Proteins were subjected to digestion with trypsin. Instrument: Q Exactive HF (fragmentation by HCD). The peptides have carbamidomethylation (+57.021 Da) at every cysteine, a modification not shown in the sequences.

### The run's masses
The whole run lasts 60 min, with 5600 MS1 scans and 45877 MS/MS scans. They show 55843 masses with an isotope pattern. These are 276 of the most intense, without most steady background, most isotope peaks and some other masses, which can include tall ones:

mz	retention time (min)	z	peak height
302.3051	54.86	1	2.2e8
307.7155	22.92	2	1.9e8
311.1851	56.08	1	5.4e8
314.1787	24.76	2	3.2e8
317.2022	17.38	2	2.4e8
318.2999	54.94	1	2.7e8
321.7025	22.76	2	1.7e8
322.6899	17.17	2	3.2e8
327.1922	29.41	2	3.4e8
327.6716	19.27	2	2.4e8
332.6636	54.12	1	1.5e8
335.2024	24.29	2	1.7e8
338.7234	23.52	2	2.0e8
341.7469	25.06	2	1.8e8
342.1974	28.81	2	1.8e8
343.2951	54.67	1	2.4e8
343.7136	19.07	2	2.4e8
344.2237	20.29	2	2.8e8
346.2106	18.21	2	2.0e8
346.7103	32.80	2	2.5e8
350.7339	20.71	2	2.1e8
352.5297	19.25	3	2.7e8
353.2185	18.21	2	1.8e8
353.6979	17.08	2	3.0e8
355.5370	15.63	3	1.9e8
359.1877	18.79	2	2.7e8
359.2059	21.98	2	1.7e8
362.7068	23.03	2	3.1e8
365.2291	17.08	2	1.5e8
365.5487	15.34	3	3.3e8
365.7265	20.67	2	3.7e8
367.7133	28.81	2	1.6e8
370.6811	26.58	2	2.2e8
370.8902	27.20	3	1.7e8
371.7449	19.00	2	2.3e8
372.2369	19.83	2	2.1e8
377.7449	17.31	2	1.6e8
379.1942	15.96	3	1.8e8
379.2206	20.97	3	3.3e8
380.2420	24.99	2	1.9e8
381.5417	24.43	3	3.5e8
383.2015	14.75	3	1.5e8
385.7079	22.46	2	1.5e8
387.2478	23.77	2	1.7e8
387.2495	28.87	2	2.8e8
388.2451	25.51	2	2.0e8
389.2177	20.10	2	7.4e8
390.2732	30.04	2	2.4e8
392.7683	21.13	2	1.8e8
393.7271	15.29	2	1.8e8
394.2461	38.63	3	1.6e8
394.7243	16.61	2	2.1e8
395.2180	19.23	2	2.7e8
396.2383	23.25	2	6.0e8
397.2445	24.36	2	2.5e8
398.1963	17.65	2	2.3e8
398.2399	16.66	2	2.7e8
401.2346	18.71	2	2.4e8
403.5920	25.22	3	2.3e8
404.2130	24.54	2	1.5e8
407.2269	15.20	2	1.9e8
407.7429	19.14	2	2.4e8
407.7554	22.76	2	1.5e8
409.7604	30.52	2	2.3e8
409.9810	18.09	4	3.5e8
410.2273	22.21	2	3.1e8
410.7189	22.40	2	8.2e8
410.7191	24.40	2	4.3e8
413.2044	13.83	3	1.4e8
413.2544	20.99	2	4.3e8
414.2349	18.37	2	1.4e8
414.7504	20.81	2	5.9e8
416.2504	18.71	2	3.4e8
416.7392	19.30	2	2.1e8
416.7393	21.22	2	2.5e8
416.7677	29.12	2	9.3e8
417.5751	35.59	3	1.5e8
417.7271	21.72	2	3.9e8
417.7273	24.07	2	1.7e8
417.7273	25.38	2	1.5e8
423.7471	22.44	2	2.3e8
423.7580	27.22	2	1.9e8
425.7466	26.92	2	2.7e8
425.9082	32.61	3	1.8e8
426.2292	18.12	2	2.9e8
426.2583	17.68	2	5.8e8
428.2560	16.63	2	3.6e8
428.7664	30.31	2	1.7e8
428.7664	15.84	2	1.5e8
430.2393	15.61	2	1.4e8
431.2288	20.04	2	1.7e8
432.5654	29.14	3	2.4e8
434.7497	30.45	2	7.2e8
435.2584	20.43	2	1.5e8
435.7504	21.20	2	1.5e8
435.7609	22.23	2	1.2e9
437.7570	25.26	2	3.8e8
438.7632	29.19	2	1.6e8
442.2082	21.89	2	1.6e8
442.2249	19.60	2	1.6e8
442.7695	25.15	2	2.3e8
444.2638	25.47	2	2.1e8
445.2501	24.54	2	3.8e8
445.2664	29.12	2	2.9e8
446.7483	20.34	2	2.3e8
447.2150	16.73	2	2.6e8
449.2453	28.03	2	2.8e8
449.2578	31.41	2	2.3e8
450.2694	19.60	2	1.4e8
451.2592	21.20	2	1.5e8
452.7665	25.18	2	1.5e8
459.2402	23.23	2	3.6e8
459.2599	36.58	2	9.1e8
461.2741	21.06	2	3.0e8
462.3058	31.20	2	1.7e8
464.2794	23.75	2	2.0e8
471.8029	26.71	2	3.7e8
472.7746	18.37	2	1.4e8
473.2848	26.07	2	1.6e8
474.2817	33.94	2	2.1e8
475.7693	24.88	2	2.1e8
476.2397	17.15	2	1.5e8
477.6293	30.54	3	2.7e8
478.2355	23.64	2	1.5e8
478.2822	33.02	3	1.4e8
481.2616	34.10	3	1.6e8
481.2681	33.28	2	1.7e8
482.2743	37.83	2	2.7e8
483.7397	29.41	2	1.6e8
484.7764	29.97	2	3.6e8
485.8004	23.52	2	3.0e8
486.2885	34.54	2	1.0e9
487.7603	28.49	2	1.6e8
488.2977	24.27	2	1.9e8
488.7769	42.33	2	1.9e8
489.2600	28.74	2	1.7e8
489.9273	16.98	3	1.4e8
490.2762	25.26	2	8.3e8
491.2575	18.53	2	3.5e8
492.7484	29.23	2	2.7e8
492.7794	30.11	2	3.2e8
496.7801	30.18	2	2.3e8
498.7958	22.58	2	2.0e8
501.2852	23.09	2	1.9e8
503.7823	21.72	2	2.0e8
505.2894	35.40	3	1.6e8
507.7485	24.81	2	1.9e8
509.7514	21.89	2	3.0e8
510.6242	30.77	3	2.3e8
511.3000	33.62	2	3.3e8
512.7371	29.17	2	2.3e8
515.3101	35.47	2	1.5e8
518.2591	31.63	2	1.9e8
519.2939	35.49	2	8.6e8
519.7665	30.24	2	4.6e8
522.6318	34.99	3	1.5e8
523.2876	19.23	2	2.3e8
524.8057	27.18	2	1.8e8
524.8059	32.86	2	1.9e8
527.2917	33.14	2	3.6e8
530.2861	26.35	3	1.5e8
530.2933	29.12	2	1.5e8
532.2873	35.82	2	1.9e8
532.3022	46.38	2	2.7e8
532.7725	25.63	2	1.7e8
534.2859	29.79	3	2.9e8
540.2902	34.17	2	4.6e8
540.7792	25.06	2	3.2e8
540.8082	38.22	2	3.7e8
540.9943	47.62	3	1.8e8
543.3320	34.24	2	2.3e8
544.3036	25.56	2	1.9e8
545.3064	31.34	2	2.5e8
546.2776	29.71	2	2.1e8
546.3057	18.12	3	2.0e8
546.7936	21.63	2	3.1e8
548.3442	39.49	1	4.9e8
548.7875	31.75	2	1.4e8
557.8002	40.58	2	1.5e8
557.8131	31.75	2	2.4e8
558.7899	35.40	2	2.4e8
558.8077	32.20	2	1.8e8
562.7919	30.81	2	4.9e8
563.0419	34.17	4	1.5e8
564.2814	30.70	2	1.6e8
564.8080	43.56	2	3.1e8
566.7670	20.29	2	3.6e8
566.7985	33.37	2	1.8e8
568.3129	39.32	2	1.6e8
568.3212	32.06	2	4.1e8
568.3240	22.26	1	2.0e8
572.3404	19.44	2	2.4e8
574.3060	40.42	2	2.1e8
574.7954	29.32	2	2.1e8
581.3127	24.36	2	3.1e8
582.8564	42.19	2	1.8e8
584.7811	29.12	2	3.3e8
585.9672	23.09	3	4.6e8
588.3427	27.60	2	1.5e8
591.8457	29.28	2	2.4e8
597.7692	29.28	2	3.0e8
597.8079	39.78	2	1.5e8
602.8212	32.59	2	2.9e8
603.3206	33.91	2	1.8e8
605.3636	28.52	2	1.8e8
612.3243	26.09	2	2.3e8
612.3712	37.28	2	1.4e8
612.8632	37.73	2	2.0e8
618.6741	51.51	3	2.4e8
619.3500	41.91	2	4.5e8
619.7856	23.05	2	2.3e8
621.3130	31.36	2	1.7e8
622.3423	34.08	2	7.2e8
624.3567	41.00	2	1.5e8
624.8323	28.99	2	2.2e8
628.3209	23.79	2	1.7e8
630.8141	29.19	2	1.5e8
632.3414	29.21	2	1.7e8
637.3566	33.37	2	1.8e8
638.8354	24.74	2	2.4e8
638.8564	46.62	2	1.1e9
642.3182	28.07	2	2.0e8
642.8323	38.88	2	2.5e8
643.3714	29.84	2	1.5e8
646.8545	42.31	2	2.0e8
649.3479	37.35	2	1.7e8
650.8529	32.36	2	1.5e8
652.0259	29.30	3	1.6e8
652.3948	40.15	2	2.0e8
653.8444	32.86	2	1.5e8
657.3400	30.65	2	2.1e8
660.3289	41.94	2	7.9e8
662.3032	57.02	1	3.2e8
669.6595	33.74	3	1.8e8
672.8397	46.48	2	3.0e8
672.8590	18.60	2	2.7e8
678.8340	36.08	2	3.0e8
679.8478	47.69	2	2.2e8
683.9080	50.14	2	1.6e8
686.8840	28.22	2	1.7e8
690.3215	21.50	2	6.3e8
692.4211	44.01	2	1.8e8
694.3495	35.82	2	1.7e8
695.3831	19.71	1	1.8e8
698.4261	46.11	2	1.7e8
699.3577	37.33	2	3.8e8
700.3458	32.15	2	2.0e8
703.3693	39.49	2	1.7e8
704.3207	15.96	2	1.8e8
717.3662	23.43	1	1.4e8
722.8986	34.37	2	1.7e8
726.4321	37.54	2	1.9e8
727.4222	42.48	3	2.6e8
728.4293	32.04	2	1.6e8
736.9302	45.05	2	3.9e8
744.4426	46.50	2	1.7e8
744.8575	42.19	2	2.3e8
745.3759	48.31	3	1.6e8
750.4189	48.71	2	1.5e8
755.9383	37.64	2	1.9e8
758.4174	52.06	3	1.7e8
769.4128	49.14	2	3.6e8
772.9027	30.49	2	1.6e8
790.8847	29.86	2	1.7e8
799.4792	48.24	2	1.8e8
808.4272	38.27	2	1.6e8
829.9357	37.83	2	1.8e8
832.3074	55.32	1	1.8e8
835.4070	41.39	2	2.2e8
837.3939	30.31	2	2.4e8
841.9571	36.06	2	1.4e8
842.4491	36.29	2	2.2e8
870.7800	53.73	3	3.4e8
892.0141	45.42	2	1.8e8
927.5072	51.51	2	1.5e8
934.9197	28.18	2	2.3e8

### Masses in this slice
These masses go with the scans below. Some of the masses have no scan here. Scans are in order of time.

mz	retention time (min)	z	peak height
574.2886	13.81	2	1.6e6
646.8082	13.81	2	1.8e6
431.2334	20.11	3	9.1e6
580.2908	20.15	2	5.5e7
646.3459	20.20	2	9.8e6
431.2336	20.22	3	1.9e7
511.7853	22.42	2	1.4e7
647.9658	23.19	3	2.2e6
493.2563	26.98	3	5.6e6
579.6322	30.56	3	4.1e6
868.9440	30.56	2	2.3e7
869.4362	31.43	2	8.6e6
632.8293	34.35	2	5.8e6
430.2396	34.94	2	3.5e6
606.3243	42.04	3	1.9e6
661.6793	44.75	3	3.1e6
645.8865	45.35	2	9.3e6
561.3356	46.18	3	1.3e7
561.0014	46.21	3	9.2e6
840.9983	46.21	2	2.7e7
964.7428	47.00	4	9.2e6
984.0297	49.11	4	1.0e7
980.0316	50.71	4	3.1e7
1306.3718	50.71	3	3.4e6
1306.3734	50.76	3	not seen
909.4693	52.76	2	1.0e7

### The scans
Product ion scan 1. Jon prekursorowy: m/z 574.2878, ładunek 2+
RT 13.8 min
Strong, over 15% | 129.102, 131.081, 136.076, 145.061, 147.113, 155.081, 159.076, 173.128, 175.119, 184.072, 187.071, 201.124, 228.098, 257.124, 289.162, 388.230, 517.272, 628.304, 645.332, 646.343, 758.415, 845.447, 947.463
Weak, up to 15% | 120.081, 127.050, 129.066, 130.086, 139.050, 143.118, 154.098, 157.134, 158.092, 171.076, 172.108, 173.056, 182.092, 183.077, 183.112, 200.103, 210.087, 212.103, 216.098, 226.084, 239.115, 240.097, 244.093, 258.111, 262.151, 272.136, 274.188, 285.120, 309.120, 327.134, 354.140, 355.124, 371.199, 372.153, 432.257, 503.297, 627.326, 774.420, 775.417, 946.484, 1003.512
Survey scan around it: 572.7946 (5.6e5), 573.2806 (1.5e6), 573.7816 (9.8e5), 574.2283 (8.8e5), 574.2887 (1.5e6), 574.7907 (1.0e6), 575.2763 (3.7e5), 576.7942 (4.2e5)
Candidate sequences:
* GSGTSIQEVNR | 99%
Peak labels: 645.332 y5; 845.447 y7; 175.119 y1; 758.415 y6; 517.272 y4; 388.230 y3; 145.061 b2; 184.072 b3-H2O; 131.081 int. GT-CO; 173.128 int. SI-CO; 289.162 y2; 628.304 y5-NH3; 201.124 int. SI; 159.076 int. GT; 127.050 b2-H2O; 372.153 b5-H2O; 1003.512 y9; 285.120 b4-H2O; 183.112 int. SI-H2O; 158.092 y1-NH3; 272.136 y2-NH3; 627.326 y5-H2O

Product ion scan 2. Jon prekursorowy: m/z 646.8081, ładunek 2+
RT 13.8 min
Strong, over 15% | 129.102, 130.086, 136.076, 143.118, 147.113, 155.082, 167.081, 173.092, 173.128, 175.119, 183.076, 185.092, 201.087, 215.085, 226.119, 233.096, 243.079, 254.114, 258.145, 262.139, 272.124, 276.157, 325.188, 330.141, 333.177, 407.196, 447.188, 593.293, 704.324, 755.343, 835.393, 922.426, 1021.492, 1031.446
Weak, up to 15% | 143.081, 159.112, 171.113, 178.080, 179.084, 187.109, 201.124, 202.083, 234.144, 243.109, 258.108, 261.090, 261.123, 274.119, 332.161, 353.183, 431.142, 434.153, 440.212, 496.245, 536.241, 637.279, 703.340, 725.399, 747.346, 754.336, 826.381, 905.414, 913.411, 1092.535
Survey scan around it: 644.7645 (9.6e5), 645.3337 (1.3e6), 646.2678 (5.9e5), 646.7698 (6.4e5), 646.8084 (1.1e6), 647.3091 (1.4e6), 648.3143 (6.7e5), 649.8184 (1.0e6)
Candidate sequences:
* EAAVSNQPYADK | 99%
Peak labels: 593.293 y5; 922.426 y8; 272.124 b3; 201.087 b2; 147.113 y1; 173.092 a2; 129.102 y1-H2O; 143.118 int. AV-CO; 130.086 y1-NH3; 183.076 b2-H2O; 226.119 int. QP; 258.145 int. AVS; 333.177 y3; 254.114 b3-H2O; 447.188 int. PYAD; 1021.492 y9; 262.139 y2; 704.324 y6-NH3; 330.141 int. SNQ; 835.393 y7; 136.076 imm Y; 171.113 int. AV; 1092.535 y10; 332.161 int. PYA; 353.183 b4-H2O; 496.245 y4; 261.123 int. PY; 159.112 int. VS-CO; 187.109 int. VS; 243.109 int. NQ; 202.083 int. SN; 143.081 int. AA; 440.212 b5-H2O; 703.340 y6-H2O

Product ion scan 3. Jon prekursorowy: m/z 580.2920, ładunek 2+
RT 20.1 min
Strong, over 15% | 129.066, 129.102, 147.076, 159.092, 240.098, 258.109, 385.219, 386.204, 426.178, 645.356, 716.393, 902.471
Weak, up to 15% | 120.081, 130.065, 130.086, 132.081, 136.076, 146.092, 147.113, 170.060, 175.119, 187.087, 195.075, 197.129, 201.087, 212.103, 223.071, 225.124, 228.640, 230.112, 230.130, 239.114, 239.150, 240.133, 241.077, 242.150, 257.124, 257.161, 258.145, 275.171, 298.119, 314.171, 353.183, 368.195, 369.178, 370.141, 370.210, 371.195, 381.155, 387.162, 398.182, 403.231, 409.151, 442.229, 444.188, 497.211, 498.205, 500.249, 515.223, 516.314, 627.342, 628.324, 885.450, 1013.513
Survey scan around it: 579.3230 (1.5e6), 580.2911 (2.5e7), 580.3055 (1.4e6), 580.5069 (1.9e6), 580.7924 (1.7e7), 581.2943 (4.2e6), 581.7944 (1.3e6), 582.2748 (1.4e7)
Candidate sequences:
* EQWAEIQQK | 99%
Peak labels: 159.092 imm W; 240.098 b2-H2O; 716.393 y6; 258.109 b2; 386.204 y3-NH3; 129.102 y1-H2O; 645.356 y5; 902.471 y7; 385.219 y3-H2O; 426.178 b3-H2O; 275.171 y2; 147.113 y1; 516.314 y4; 258.145 y2-NH3; 403.231 y3; 257.161 y2-H2O; 201.087 int. AE; 130.086 y1-NH3; 242.150 int. IQ; 257.124 int. QQ; 497.211 b4-H2O; 353.183 int. EIQ-H2O; 628.324 y5-NH3; 627.342 y5-H2O; 370.210 int. IQQ; 314.171 int. AEI; 371.195 int. EIQ; 500.249 int. WAEI; 515.223 b4; 885.450 y7-NH3; 444.188 b3; 1013.513 y8-NH3; 442.229 int. AEIQ; 230.112 a2

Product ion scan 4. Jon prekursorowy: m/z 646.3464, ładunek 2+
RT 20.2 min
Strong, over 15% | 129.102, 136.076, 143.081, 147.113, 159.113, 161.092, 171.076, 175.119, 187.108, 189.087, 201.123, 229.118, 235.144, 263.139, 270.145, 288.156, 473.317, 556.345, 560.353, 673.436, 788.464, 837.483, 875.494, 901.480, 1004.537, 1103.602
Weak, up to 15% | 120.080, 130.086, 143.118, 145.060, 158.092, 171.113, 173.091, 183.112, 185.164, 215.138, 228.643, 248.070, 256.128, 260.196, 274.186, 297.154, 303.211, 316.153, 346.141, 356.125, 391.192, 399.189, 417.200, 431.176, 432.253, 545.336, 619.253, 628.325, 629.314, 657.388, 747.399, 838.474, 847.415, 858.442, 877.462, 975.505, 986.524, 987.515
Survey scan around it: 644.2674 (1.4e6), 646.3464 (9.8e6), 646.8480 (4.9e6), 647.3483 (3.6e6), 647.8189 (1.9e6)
Candidate sequences:
* TSVESDISGLRK | 99%
Peak labels: 1004.537 y9; 875.494 y8; 189.087 b2; 270.145 b3-H2O; 161.092 a2; 560.353 y5; 673.436 y6; 129.102 y1-H2O; 788.464 y7; 201.123 int. IS; 229.118 int. VE; 159.113 int. SV-CO; 1103.602 y10; 171.076 b2-H2O; 147.113 y1; 187.108 int. SV; 473.317 y4; 288.156 b3; 986.524 y9-H2O; 130.086 y1-NH3; 171.113 int. GL; 417.200 b4; 143.118 int. GL-CO; 316.153 int. SVE; 303.211 y2; 399.189 b4-H2O; 145.060 int. SG; 619.253 b6; 183.112 int. IS-H2O; 987.515 y9-NH3; 431.176 int. VESD

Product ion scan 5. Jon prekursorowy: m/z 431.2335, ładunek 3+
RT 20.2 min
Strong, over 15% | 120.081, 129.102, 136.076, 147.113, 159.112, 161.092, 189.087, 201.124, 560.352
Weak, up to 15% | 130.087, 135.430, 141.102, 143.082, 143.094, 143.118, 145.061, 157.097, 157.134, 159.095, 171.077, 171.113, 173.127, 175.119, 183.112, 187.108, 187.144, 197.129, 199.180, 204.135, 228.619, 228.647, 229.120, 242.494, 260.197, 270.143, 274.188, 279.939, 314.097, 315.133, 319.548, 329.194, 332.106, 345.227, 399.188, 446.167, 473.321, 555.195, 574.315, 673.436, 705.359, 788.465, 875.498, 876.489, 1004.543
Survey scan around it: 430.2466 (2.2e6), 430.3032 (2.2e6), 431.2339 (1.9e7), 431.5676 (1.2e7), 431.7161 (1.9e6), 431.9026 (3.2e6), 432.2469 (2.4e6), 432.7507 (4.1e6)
The same neutral mass as scan 4, in a different charge state and at about the same time. Recurring here: that scan's b2, y1, y4, y5, y6, y7, y8 and y9.
Candidate sequences:
* TSVESDISGLRK | 98%
Peak labels: 129.102 y1-H2O; 161.092 a2; 560.352 y5; 189.087 b2; 147.113 y1; 875.498 y8; 473.321 y4; 673.436 y6; 1004.543 y9; 171.077 b2-H2O; 130.087 y1-NH3; 270.143 b3-H2O; 788.465 y7; 399.188 b4-H2O

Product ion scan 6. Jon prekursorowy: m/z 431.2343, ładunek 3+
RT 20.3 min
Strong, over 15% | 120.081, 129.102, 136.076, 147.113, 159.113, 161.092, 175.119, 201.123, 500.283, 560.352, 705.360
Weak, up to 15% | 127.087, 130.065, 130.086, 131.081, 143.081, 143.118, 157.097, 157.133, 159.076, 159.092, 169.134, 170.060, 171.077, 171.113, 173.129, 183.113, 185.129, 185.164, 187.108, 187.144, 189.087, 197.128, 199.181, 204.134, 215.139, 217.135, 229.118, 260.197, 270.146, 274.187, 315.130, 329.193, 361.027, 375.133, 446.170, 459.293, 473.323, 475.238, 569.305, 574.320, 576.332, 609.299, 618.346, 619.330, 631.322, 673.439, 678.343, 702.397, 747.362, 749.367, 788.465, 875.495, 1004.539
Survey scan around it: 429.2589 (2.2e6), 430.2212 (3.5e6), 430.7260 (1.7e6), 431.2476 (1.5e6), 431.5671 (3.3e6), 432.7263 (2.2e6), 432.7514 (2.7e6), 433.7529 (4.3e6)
Same precursor as scan 5 and at about the same time. Shared peaks include that scan's b2, y1, y4, y5, y6, y7, y8 and y9.
Candidate sequences:
* TSVESDISGLRK | 98%
Peak labels: 129.102 y1-H2O; 560.352 y5; 147.113 y1; 161.092 a2; 130.086 y1-NH3; 875.495 y8; 189.087 b2; 1004.539 y9; 473.323 y4; 673.439 y6; 788.465 y7; 171.077 b2-H2O; 270.146 b3-H2O

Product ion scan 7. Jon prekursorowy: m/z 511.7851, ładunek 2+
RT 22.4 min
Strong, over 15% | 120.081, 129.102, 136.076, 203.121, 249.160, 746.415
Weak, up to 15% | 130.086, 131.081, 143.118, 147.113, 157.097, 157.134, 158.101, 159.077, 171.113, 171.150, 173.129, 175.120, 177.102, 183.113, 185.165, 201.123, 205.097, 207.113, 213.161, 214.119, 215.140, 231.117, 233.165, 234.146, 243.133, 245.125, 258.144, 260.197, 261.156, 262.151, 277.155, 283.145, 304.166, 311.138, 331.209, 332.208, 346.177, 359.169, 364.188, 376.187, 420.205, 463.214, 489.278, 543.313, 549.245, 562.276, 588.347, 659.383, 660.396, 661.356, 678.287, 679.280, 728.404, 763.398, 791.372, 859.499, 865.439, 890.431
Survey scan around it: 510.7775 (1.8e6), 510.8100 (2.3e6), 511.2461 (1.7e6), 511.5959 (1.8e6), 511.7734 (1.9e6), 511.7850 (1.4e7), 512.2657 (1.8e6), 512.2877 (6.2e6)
Candidate sequences:
* YLSAVINSR | 99%
Peak labels: 136.076 imm Y; 746.415 y7; 249.160 a2; 175.120 y1; 489.278 y4; 659.383 y6; 277.155 b2; 588.347 y5; 258.144 int. SAV; 859.499 y8; 185.165 int. VI-CO; 359.169 y3-NH3; 201.123 int. LS; 346.177 b3-H2O; 131.081 int. SA-CO; 173.129 int. LS-CO; 364.188 b3; 159.077 int. SA; 143.118 int. AV-CO; 213.161 int. VI; 262.151 y2; 245.125 y2-NH3; 171.113 int. AV; 728.404 y7-H2O; 183.113 int. LS-H2O
Another precursor seems to contribute: MVLEEMNR, 2+, precursor 511.24. Ions: 231.117 b2; 420.205 y3; 549.245 y4; 678.287 y5; 791.372 y6

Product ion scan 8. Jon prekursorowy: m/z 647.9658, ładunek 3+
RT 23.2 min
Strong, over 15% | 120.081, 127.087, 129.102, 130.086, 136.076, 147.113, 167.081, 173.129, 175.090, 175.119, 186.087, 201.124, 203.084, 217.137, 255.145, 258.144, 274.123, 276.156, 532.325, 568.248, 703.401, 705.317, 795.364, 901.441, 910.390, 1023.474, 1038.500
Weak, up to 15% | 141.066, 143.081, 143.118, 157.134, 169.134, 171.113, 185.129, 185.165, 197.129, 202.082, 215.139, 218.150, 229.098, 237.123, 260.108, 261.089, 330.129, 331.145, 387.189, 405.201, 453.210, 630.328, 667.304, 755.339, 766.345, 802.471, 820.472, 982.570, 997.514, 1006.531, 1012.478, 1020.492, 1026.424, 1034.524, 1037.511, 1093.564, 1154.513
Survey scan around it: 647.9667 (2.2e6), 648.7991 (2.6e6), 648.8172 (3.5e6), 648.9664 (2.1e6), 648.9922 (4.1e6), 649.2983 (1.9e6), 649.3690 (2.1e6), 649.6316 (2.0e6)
Candidate sequences:
* AMQMEEALHPVHYEEK | 99%
Peak labels: 129.102 y1-H2O; 175.090 a2; 901.441 y7; 147.113 y1; 136.076 imm Y; 130.086 y1-NH3; 203.084 b2; 276.156 y2; 1038.500 y8; 258.144 y2-H2O; 705.317 y5; 331.145 b3; 387.189 y3-H2O; 405.201 y3; 330.129 int. EEA; 1020.492 y8-H2O; 755.339 int. PVHYEE

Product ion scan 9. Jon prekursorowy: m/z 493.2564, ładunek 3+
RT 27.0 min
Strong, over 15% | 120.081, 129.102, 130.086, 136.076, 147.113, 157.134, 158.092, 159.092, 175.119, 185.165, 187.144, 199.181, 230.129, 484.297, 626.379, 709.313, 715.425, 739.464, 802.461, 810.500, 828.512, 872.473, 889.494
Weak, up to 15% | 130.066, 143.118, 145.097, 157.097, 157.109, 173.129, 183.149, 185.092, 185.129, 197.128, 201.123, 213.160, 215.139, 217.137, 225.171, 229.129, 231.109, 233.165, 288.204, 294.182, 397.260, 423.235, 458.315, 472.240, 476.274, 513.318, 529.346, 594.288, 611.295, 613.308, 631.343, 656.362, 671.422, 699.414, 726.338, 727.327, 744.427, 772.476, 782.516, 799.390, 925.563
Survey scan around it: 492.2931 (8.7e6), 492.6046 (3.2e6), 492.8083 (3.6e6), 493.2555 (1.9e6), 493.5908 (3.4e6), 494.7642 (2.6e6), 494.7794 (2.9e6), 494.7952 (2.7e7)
Candidate sequences:
* AIKDIDIDDNAFK | 99%
Peak labels: 120.081 imm F; 129.102 y1-H2O; 157.134 a2; 147.113 y1; 130.086 y1-NH3; 709.313 y6; 656.362 b6; 185.129 b2; 294.182 y2; 594.288 y5

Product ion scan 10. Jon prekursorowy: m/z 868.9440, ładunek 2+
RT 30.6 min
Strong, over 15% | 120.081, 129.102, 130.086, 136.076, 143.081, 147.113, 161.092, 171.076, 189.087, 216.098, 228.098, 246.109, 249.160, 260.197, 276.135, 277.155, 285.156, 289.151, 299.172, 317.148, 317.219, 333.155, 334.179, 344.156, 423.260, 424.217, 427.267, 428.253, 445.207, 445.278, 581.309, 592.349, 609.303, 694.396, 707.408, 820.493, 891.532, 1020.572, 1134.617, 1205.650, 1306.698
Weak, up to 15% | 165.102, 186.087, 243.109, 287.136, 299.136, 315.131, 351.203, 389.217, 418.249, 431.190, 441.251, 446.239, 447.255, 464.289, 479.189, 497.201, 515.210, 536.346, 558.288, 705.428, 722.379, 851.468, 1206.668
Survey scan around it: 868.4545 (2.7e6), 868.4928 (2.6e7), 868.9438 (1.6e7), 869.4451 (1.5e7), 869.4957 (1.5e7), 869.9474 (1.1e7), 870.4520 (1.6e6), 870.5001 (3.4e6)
Candidate sequences:
* STGANTANEALGNLYIK | 99%
Peak labels: 147.113 y1; 228.098 b3-H2O; 136.076 imm Y; 707.408 y6; 129.102 y1-H2O; 260.197 y2; 891.532 y8; 1134.617 y10; 423.260 y3; 820.493 y7; 1205.650 y11; 246.109 b3; 130.086 y1-NH3; 171.076 b2-H2O; 161.092 a2; 189.087 b2; 1020.572 y9; 317.148 b4; 344.156 int. TGAN; 1306.698 y12; 285.156 int. LGN; 289.151 a4; 243.109 int. GAN; 536.346 y4; 431.190 b5; 287.136 int. ANT; 315.131 int. ANE; 299.136 b4-H2O; 515.210 b6-NH3

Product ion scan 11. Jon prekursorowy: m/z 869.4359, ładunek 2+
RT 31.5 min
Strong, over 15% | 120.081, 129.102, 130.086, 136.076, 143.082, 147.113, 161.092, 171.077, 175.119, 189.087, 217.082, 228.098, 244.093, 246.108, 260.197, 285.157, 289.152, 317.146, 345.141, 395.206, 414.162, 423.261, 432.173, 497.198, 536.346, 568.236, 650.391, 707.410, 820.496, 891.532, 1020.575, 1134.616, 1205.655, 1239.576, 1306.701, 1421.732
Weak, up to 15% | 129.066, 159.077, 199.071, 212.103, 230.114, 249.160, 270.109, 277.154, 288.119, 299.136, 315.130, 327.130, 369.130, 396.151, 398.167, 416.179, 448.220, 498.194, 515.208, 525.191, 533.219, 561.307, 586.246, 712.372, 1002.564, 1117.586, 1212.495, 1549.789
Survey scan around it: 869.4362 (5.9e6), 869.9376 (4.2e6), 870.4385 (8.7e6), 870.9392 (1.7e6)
Relative to scan 10, this peptide measures about 0.98 Da heavier. Recurring here: scan 10's y4, y6, y7, y8, y9, y10, y11 and y12. Shifted by that mass: scan 10's b5 to 432.173.
Candidate sequences:
* STGAN[Deamidated]TANEALGNLYIK | 99%
Peak labels: 707.410 y6; 228.098 b3-H2O; 1134.616 y10; 891.532 y8; 147.113 y1; 820.496 y7; 1205.655 y11; 423.261 y3; 1020.575 y9; 189.087 b2; 136.076 imm Y; 260.197 y2; 246.108 b3; 129.102 y1-H2O; 345.141 int. TGAN[Deamidated]; 1306.701 y12; 161.092 a2; 1421.732 y13; 244.093 int. NE; 171.077 b2-H2O; 130.086 y1-NH3; 536.346 y4; 414.162 b5-H2O; 317.146 b4; 285.157 int. LGN; 432.173 b5; 289.152 a4; 650.391 y5; 217.082 int. N[Deamidated]T; 515.208 b6-H2O; 129.066 int. GA; 315.130 int. ANE; 270.109 int. AN[Deamidated]T-H2O; 249.160 int. LY-CO; 448.220 int. GNLY; 1117.586 y10-NH3; 277.154 int. LY; 1549.789 y15; 586.246 b7-H2O; 533.219 b6; 299.136 b4-H2O; 416.179 int. TANE; 159.077 int. TG; 288.119 int. AN[Deamidated]T; 230.114 int. TGA; 1002.564 y9-H2O; 212.103 int. TGA-H2O; 199.071 int. N[Deamidated]T-H2O

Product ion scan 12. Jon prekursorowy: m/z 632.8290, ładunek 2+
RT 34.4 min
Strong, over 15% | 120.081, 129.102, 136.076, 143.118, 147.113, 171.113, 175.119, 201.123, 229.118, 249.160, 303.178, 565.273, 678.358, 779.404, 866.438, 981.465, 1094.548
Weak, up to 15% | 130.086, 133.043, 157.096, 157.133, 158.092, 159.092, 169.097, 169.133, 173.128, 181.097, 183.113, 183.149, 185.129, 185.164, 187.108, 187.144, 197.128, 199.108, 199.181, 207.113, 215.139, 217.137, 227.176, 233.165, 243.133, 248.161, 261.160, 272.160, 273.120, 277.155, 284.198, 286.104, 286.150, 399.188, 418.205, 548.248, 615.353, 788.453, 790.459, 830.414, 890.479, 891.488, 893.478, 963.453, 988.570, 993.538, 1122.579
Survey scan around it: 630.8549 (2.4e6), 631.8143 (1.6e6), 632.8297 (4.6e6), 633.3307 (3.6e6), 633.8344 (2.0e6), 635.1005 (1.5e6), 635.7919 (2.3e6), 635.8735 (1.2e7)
Candidate sequences:
* GIIDSTIFDQR | 99%
Peak labels: 143.118 a2; 303.178 y2; 981.465 y8; 120.081 imm F; 866.438 y7; 171.113 b2; 175.119 y1; 565.273 y4; 779.404 y6; 1094.548 y9; 678.358 y5; 229.118 int. ID; 201.123 int. ID-CO; 233.165 int. IF-CO; 261.160 int. IF; 187.144 int. TI-CO; 199.181 int. II-CO; 215.139 int. TI; 418.205 y3; 286.150 y2-NH3; 963.453 y8-H2O; 284.198 b3; 158.092 y1-NH3; 197.128 int. TI-H2O; 227.176 int. II; 548.248 y4-NH3

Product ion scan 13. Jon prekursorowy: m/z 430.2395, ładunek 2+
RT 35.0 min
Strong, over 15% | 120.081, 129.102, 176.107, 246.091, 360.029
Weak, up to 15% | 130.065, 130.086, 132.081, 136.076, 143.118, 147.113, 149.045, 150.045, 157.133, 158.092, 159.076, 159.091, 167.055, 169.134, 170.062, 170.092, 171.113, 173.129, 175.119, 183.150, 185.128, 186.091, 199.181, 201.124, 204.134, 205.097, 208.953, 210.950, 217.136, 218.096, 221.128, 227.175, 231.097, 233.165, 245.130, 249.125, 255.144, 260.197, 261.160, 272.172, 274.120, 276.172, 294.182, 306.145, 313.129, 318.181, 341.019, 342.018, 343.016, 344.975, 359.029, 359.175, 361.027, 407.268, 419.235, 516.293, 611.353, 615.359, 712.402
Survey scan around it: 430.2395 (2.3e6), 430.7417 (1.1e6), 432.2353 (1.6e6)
Candidate sequences:
* FTGFIFK | 99%
Peak labels: 120.081 imm F; 129.102 y1-H2O; 147.113 y1; 294.182 y2; 221.128 a2; 130.086 y1-NH3; 306.145 b3; 712.402 y6; 318.181 int. GFI; 611.353 y5; 249.125 b2; 276.172 y2-H2O; 407.268 y3

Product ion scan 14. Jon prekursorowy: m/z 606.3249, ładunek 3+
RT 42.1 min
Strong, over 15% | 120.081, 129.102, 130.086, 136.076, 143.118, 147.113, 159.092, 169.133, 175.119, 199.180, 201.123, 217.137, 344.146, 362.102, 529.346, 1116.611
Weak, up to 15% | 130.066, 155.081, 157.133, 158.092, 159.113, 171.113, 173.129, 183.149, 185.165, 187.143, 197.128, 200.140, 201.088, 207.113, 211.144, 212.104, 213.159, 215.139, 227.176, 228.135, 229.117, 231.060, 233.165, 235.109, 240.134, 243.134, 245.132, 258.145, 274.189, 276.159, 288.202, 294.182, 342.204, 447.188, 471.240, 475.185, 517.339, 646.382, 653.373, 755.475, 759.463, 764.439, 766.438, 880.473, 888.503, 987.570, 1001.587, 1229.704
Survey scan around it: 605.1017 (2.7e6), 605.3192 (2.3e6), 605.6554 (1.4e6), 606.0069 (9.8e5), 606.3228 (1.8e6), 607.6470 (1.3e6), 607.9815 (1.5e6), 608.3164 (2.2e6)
Candidate sequences:
* IMDDIIDLELEKIEK | 99%
Peak labels: 217.137 a2; 129.102 y1-H2O; 147.113 y1; 130.086 y1-NH3; 362.102 int. MDD; 1116.611 y9; 344.146 int. DDI; 245.132 b2; 888.503 y7; 1229.704 y10; 258.145 y2-H2O; 759.463 y6; 475.185 b4; 130.066 y2-NH3(2+); 1001.587 y8; 517.339 y4; 342.204 int. DII; 646.382 y5; 276.159 y2

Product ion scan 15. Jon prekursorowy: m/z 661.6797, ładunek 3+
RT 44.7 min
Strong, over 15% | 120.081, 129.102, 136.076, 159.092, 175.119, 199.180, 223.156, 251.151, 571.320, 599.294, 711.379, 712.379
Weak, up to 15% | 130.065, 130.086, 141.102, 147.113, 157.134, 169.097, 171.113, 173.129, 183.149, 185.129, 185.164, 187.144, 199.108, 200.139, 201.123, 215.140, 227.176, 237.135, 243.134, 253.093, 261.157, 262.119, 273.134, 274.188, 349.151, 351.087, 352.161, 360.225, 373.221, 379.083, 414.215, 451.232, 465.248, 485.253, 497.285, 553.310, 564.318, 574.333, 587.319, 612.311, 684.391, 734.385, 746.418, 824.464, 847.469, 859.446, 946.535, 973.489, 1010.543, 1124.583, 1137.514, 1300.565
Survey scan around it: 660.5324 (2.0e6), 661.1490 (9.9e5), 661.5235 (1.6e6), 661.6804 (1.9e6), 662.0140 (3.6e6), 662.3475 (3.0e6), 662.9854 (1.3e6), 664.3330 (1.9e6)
Candidate sequences:
* HIYANLFNWIVDHVNK | 99%
Peak labels: 120.081 imm F; 136.076 imm Y; 159.092 imm W; 712.379 b6; 223.156 a2; 599.294 b5; 129.102 y1-H2O; 251.151 b2; 711.379 y6; 352.161 int. VDH; 824.464 y7; 147.113 y1; 973.489 b8; 497.285 y4; 261.157 y2; 612.311 y5; 859.446 b7; 130.086 y1-NH3; 1010.543 y8; 485.253 b4; 414.215 b3; 451.232 int. VDHV; 1124.583 y9; 253.093 int. DH; 349.151 int. YAN; 262.119 int. FN; 237.135 int. HV; 360.225 y3; 465.248 int. IVDH

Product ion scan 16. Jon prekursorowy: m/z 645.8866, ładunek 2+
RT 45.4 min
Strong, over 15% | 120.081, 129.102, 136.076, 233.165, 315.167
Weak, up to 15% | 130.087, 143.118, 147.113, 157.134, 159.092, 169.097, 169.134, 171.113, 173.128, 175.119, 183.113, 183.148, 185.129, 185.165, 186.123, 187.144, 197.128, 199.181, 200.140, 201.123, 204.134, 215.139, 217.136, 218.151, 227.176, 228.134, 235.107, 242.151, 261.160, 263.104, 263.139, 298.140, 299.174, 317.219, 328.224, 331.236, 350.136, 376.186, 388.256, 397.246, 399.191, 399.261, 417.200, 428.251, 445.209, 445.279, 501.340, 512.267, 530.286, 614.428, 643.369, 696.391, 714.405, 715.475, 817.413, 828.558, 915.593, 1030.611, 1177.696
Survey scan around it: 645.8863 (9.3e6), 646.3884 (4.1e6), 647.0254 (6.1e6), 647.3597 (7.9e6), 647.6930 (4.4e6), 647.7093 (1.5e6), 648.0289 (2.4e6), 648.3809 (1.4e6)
Candidate sequences:
* LFDSLTLLALGK | 99%
Peak labels: 120.081 imm F; 233.165 a2; 129.102 y1-H2O; 204.134 y2; 261.160 b2; 1030.611 y10; 147.113 y1; 715.475 y7; 388.256 y4; 157.134 int. LA-CO; 173.128 int. SL-CO; 201.123 int. SL; 317.219 y3; 215.139 int. LT; 501.340 y5; 187.144 int. LT-CO; 915.593 y9; 143.118 int. LG-CO; 185.129 int. LA; 376.186 b3; 614.428 y6; 130.087 y1-NH3; 263.104 int. FD; 199.181 int. LL-CO; 171.113 int. LG; 350.136 int. FDS; 197.128 int. LT-H2O; 828.558 y8; 399.261 int. TLLA; 235.107 int. FD-CO; 227.176 int. LL; 186.123 y2-H2O; 242.151 int. ALG; 328.224 int. LTL; 417.200 int. DSLT; 1177.696 y11; 183.113 int. SL-H2O; 445.209 b4-H2O

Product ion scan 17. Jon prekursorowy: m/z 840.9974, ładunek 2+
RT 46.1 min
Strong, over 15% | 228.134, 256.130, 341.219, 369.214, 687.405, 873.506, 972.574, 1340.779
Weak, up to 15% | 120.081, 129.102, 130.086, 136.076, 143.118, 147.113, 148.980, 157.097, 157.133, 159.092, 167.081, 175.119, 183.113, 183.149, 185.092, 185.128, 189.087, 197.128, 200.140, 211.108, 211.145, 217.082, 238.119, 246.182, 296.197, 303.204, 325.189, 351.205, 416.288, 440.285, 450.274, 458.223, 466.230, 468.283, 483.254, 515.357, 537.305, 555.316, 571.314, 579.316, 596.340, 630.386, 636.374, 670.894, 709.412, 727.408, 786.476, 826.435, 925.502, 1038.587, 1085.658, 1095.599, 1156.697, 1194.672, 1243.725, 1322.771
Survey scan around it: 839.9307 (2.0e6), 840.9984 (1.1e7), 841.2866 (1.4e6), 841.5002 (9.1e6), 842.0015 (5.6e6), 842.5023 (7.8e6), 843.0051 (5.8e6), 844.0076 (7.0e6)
Candidate sequences:
* LNIPSALVSVGDVIGVK | 99%
Peak labels: 228.134 b2; 1340.779 y14; 873.506 y9; 972.574 y10; 369.214 int. IPSA; 256.130 int. PSA; 687.405 y7; 341.219 b3; 1085.658 y11; 211.108 b2-NH3; 1243.725 y13; 238.119 int. PSA-H2O; 200.140 a2; 468.283 int. PSALV; 129.102 y1-H2O; 786.476 y8; 303.204 y3; 147.113 y1; 416.288 y4; 1156.697 y12; 185.092 int. PS; 515.357 y5; 157.097 int. VG; 596.340 b6; 670.894 y14(2+); 167.081 int. PS-H2O; 130.086 y1-NH3; 183.149 int. IP-CO; 555.316 int. PSALVS; 630.386 y6; 579.316 b6-NH3; 211.145 int. IP; 325.189 int. NIP; 246.182 y2; 185.128 int. AL; 1322.771 y14-H2O; 157.133 int. AL-CO

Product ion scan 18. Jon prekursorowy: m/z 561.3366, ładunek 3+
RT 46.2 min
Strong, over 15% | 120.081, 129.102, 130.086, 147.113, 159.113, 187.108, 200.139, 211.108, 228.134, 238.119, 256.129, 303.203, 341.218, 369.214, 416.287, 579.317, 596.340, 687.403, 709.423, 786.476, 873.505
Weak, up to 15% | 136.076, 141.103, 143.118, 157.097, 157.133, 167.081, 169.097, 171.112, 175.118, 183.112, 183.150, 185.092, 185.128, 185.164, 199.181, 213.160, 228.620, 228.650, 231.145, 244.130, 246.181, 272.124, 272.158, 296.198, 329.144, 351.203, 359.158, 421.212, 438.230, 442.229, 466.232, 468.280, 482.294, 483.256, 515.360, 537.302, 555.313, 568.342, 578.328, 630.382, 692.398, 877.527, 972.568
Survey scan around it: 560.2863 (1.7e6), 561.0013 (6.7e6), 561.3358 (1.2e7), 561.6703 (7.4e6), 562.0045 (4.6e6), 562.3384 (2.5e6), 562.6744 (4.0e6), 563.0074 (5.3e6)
Candidate sequences:
* LNIPSALVSVGDVIGVK selected as M+1 | 99%
Peak labels: 228.134 b2; 159.113 int. VS-CO; 687.403 y7; 303.203 y3; 256.129 int. PSA; 147.113 y1; 369.214 int. IPSA; 873.505 y9; 187.108 int. VS; 341.218 b3; 238.119 int. PSA-H2O; 596.340 b6; 129.102 y1-H2O; 709.423 b7; 416.287 y4; 786.476 y8; 211.108 b2-NH3; 130.086 y1-NH3; 579.317 b6-NH3; 200.139 a2; 272.124 int. VGD; 157.097 int. VG; 185.092 int. PS; 515.360 y5; 185.164 int. LV-CO; 167.081 int. PS-H2O; 468.280 int. PSALV; 169.097 int. VS-H2O; 578.328 b6-H2O; 143.118 int. IG-CO; 972.568 y10; 246.181 y2; 630.382 y6; 213.160 int. LV; 171.112 int. IG; 692.398 b7-NH3; 568.342 a6; 272.158 int. SAL; 359.158 int. SVGD; 157.133 int. AL-CO; 555.313 int. PSALVS; 185.128 int. AL; 244.130 int. SVG

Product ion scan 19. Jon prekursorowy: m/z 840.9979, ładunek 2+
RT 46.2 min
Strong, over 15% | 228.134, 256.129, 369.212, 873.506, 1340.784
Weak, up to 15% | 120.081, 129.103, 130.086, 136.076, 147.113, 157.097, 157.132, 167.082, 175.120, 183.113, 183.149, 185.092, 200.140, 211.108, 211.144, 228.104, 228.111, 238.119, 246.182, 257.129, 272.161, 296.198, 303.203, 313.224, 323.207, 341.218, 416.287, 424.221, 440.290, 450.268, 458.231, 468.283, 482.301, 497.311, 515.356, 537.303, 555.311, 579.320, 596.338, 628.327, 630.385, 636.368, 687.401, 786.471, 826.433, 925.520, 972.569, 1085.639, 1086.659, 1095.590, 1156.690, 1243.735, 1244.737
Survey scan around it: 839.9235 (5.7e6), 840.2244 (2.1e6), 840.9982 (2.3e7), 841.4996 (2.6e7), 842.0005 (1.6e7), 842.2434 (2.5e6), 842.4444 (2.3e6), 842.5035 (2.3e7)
The same precursor as scan 17 and at about the same time. Recurring here: scan 17's y7, y8, y9, y10, y11, y12, y13 and y14.
Candidate sequences:
* LNIPSALVSVGDVIGVK | 99%
Peak labels: 228.134 b2; 873.506 y9; 256.129 int. PSA; 1340.784 y14; 369.212 int. IPSA; 341.218 b3; 972.569 y10; 211.108 b2-NH3; 200.140 a2; 238.119 int. PSA-H2O; 687.401 y7; 303.203 y3; 147.113 y1; 185.092 int. PS; 468.283 int. PSALV; 157.097 int. VG; 1085.639 y11; 129.103 y1-H2O; 515.356 y5; 167.082 int. PS-H2O; 786.471 y8; 1244.737 y13 iso1; 1243.735 y13; 416.287 y4; 1156.690 y12; 579.320 b6-NH3; 272.161 int. SAL; 130.086 y1-NH3; 596.338 b6; 555.311 int. PSALVS; 183.149 int. IP-CO; 211.144 int. IP; 630.385 y6; 246.182 y2; 313.224 a3; 323.207 b3-H2O

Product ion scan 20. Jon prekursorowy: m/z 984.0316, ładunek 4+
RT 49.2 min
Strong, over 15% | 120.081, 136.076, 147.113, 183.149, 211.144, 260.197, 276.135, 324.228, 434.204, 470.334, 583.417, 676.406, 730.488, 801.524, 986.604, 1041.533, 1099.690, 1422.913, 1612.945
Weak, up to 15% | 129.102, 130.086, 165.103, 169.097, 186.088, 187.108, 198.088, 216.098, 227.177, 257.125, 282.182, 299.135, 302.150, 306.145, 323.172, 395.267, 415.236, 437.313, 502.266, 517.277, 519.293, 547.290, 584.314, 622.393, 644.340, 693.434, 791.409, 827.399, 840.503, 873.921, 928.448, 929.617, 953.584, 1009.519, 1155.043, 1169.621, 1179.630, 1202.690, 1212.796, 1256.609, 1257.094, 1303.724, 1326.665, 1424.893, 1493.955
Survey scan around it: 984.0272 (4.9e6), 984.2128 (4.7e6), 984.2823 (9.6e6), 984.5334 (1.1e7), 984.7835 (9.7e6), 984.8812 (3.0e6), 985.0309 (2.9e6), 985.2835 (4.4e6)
Candidate sequences:
* ANRLENETLKDM[Oxidation]SEVYTTNTIAPLLLGQAFLPLLK | 99%
Peak labels: 470.334 y4; 211.144 int. PL; 986.604 y9; 324.228 int. PLL; 183.149 int. PL-CO; 120.081 imm F; 136.076 imm Y; 1422.913 y13; 1099.690 y10; 1041.533 b9; 260.197 y2; 730.488 y6; 147.113 y1; 583.417 y5; 801.524 y7; 129.102 y1-H2O; 216.098 int. TN; 282.182 int. IAP; 169.097 int. AP; 827.399 b7; 198.088 int. TN-H2O; 928.448 b8; 130.086 y1-NH3; 953.584 y18-NH3(2+); 437.313 int. PLLL; 584.314 b5; 395.267 int. IAPL; 1493.955 y14; 1155.043 b20-H2O(2+); 873.921 b15(2+); 1169.621 b10; 257.125 int. GQA; 186.088 b2; 227.177 int. LL; 622.393 int. PLLLGQ
Another precursor seems to contribute: SAFQLPFGLSAAFPLVNNSIAKPYLGVK, 3+, precursor 983.88. Ions: 306.145 b3; 434.204 b4; 547.290 b5; 644.340 b6; 676.406 y6; 791.409 b7; 1612.945 y15

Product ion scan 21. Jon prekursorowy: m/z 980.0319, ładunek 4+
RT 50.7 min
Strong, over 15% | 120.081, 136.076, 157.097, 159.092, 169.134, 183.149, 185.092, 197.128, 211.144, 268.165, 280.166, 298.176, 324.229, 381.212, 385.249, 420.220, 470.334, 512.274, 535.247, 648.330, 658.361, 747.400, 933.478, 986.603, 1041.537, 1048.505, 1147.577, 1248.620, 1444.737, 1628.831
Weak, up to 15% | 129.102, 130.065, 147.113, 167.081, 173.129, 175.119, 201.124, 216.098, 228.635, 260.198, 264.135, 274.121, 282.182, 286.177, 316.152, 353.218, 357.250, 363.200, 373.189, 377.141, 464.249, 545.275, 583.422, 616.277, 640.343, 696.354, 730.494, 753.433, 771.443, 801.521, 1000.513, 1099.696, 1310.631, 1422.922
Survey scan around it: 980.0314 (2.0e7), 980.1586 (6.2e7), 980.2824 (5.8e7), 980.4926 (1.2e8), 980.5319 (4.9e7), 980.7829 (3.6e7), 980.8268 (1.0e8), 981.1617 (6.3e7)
Against scan 20, this peptide measures about 16.00 Da lighter. Shared peaks include that scan's y2, y4, y5, y6, y7, y9, y10 and y13.
Candidate sequences:
* ANRLENETLKDMSEVYTTNTIAPLLLGQAFLPLLK | 90%
Peak labels: 136.076 imm Y; 1048.505 b18(2+); 470.334 y4; 120.081 imm F; 986.603 y9; 324.229 int. PLL; 512.274 b9-H2O(2+); 1041.537 b9; 1422.922 y13; 147.113 y1; 1099.696 y10; 260.198 y2; 801.521 y7; 583.422 y5; 282.182 int. IAP; 129.102 y1-H2O; 730.494 y6; 316.152 int. SEV
Another precursor seems to contribute: ATLVCLINDFYPSPVTVDWVIDGSTR, 3+, precursor 980.16. Ions: 175.119 y1; 286.177 b3; 363.200 y3; 385.249 b4; 420.220 y4; 535.247 y5; 545.275 b5; 648.330 y6; 658.361 b6; 747.400 y7; 771.443 b7; 933.478 y8; 1000.513 b9; 1147.577 y10; 1248.620 y11; 1628.831 y15

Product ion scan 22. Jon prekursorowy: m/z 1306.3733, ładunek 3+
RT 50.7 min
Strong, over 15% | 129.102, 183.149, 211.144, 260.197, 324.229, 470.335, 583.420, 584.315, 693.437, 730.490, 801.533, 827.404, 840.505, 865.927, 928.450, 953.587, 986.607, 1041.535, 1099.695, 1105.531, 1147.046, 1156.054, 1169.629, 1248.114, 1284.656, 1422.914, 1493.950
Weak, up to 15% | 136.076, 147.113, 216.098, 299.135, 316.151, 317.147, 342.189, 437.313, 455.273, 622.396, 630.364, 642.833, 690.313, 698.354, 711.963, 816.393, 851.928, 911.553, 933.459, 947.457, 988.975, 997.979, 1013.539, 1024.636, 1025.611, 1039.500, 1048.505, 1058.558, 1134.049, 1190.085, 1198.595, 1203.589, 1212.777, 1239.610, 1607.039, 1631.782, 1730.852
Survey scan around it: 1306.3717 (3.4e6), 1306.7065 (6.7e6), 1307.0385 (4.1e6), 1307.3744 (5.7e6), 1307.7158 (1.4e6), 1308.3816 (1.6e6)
Same neutral mass as scan 21, at another charge and at about the same time. Recurring here: scan 21's y2, y4, y5, y6, y7, y9, y10 and y13.
Candidate sequences:
* ANRLENETLKDMSEVYTTNTIAPLLLGQAFLPLLK | 99%
Peak labels: 470.335 y4; 1422.914 y13; 1041.535 b9; 986.607 y9; 1493.950 y14; 211.144 int. PL; 827.404 b7; 324.229 int. PLL; 953.587 y18-NH3(2+); 1099.695 y10; 1147.046 b20-H2O(2+); 584.315 b5; 928.450 b8; 1169.629 b10; 183.149 int. PL-CO; 1284.656 b11; 583.420 y5; 1248.114 b22(2+); 1105.531 b19(2+); 260.197 y2; 1156.054 b20(2+); 730.490 y6; 801.533 y7; 865.927 b15(2+); 129.102 y1-H2O; 1013.539 a9; 947.457 b16(2+); 642.833 b11(2+); 1607.039 y15; 816.393 b14(2+); 698.354 b6; 1239.610 b22-NH3(2+); 342.189 b3; 622.396 int. PLLLGQ; 136.076 imm Y; 1203.589 b21-H2O(2+); 437.313 int. PLLL; 1212.777 y11; 711.963 y13(2+); 997.979 b17(2+); 1730.852 b15; 147.113 y1; 216.098 int. TN; 455.273 b4; 988.975 b17-H2O(2+); 1631.782 b14; 317.147 int. TTN; 1039.500 b18-H2O(2+); 1048.505 b18(2+); 316.151 int. SEV; 299.135 int. TTN-H2O

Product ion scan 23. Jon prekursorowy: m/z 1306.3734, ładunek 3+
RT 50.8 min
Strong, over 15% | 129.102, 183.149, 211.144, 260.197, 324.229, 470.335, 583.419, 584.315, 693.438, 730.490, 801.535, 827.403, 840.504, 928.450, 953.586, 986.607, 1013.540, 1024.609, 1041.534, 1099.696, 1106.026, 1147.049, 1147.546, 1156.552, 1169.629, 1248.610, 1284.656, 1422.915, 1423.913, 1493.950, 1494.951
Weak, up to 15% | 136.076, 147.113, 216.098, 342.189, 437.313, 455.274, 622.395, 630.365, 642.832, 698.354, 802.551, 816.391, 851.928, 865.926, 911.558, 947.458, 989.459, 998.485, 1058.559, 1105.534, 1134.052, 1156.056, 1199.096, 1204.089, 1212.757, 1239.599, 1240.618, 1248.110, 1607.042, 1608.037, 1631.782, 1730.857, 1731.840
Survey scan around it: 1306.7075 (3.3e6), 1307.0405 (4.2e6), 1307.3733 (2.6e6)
Same neutral mass as scan 21, in a different charge state and at about the same time. Shared peaks include that scan's y1, y2, y4, y5, y6, y9, y10 and y13.
Candidate sequences:
* ANRLENETLKDMSEVYTTNTIAPLLLGQAFLPLLK | 99%
Peak labels: 470.335 y4; 1423.913 y13 iso1; 1422.915 y13; 1041.534 b9; 1494.951 y14 iso1; 1493.950 y14; 986.607 y9; 211.144 int. PL; 324.229 int. PLL; 827.403 b7; 1147.546 b20-NH3(2+); 1099.696 y10; 1248.610 b22(2+) iso1; 928.450 b8; 584.315 b5; 1169.629 b10; 183.149 int. PL-CO; 1284.656 b11; 260.197 y2; 1156.552 b20(2+) iso1; 583.419 y5; 1147.049 b20-H2O(2+); 129.102 y1-H2O; 730.490 y6; 1013.540 a9; 1105.534 b19(2+); 1608.037 y15 iso1; 1248.110 b22(2+); 865.926 b15(2+); 642.832 b11(2+); 698.354 b6; 1156.056 b20(2+); 136.076 imm Y; 342.189 b3; 1204.089 b21-NH3(2+); 1607.042 y15; 437.313 int. PLLL; 1239.599 b22-NH3(2+); 947.458 b16(2+); 147.113 y1; 622.395 int. PLLLGQ; 816.391 b14(2+); 911.558 y17(2+); 216.098 int. TN; 1730.857 b15; 1631.782 b14; 455.274 b4; 989.459 b17-NH3(2+)

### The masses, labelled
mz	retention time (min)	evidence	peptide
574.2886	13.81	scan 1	GSGTSIQEVNR
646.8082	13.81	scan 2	EAAVSNQPYADK
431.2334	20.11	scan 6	TSVESDISGLRK
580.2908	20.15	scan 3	EQWAEIQQK
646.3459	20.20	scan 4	TSVESDISGLRK
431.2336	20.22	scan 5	TSVESDISGLRK
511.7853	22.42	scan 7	YLSAVINSR
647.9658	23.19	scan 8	AMQMEEALHPVHYEEK
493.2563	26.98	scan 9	AIKDIDIDDNAFK
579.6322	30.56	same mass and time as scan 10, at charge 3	STGANTANEALGNLYIK
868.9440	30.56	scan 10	STGANTANEALGNLYIK
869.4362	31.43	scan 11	STGAN[Deamidated]TANEALGNLYIK
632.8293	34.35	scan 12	GIIDSTIFDQR
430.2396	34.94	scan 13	FTGFIFK
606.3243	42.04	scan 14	IMDDIIDLELEKIEK
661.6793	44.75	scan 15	HIYANLFNWIVDHVNK
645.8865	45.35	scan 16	LFDSLTLLALGK
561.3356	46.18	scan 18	LNIPSALVSVGDVIGVK selected as M+1
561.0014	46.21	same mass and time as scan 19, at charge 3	LNIPSALVSVGDVIGVK
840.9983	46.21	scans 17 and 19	LNIPSALVSVGDVIGVK
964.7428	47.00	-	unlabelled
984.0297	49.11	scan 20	ANRLENETLKDM[Oxidation]SEVYTTNTIAPLLLGQAFLPLLK
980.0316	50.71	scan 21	ANRLENETLKDMSEVYTTNTIAPLLLGQAFLPLLK
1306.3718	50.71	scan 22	ANRLENETLKDMSEVYTTNTIAPLLLGQAFLPLLK
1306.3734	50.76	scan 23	ANRLENETLKDMSEVYTTNTIAPLLLGQAFLPLLK
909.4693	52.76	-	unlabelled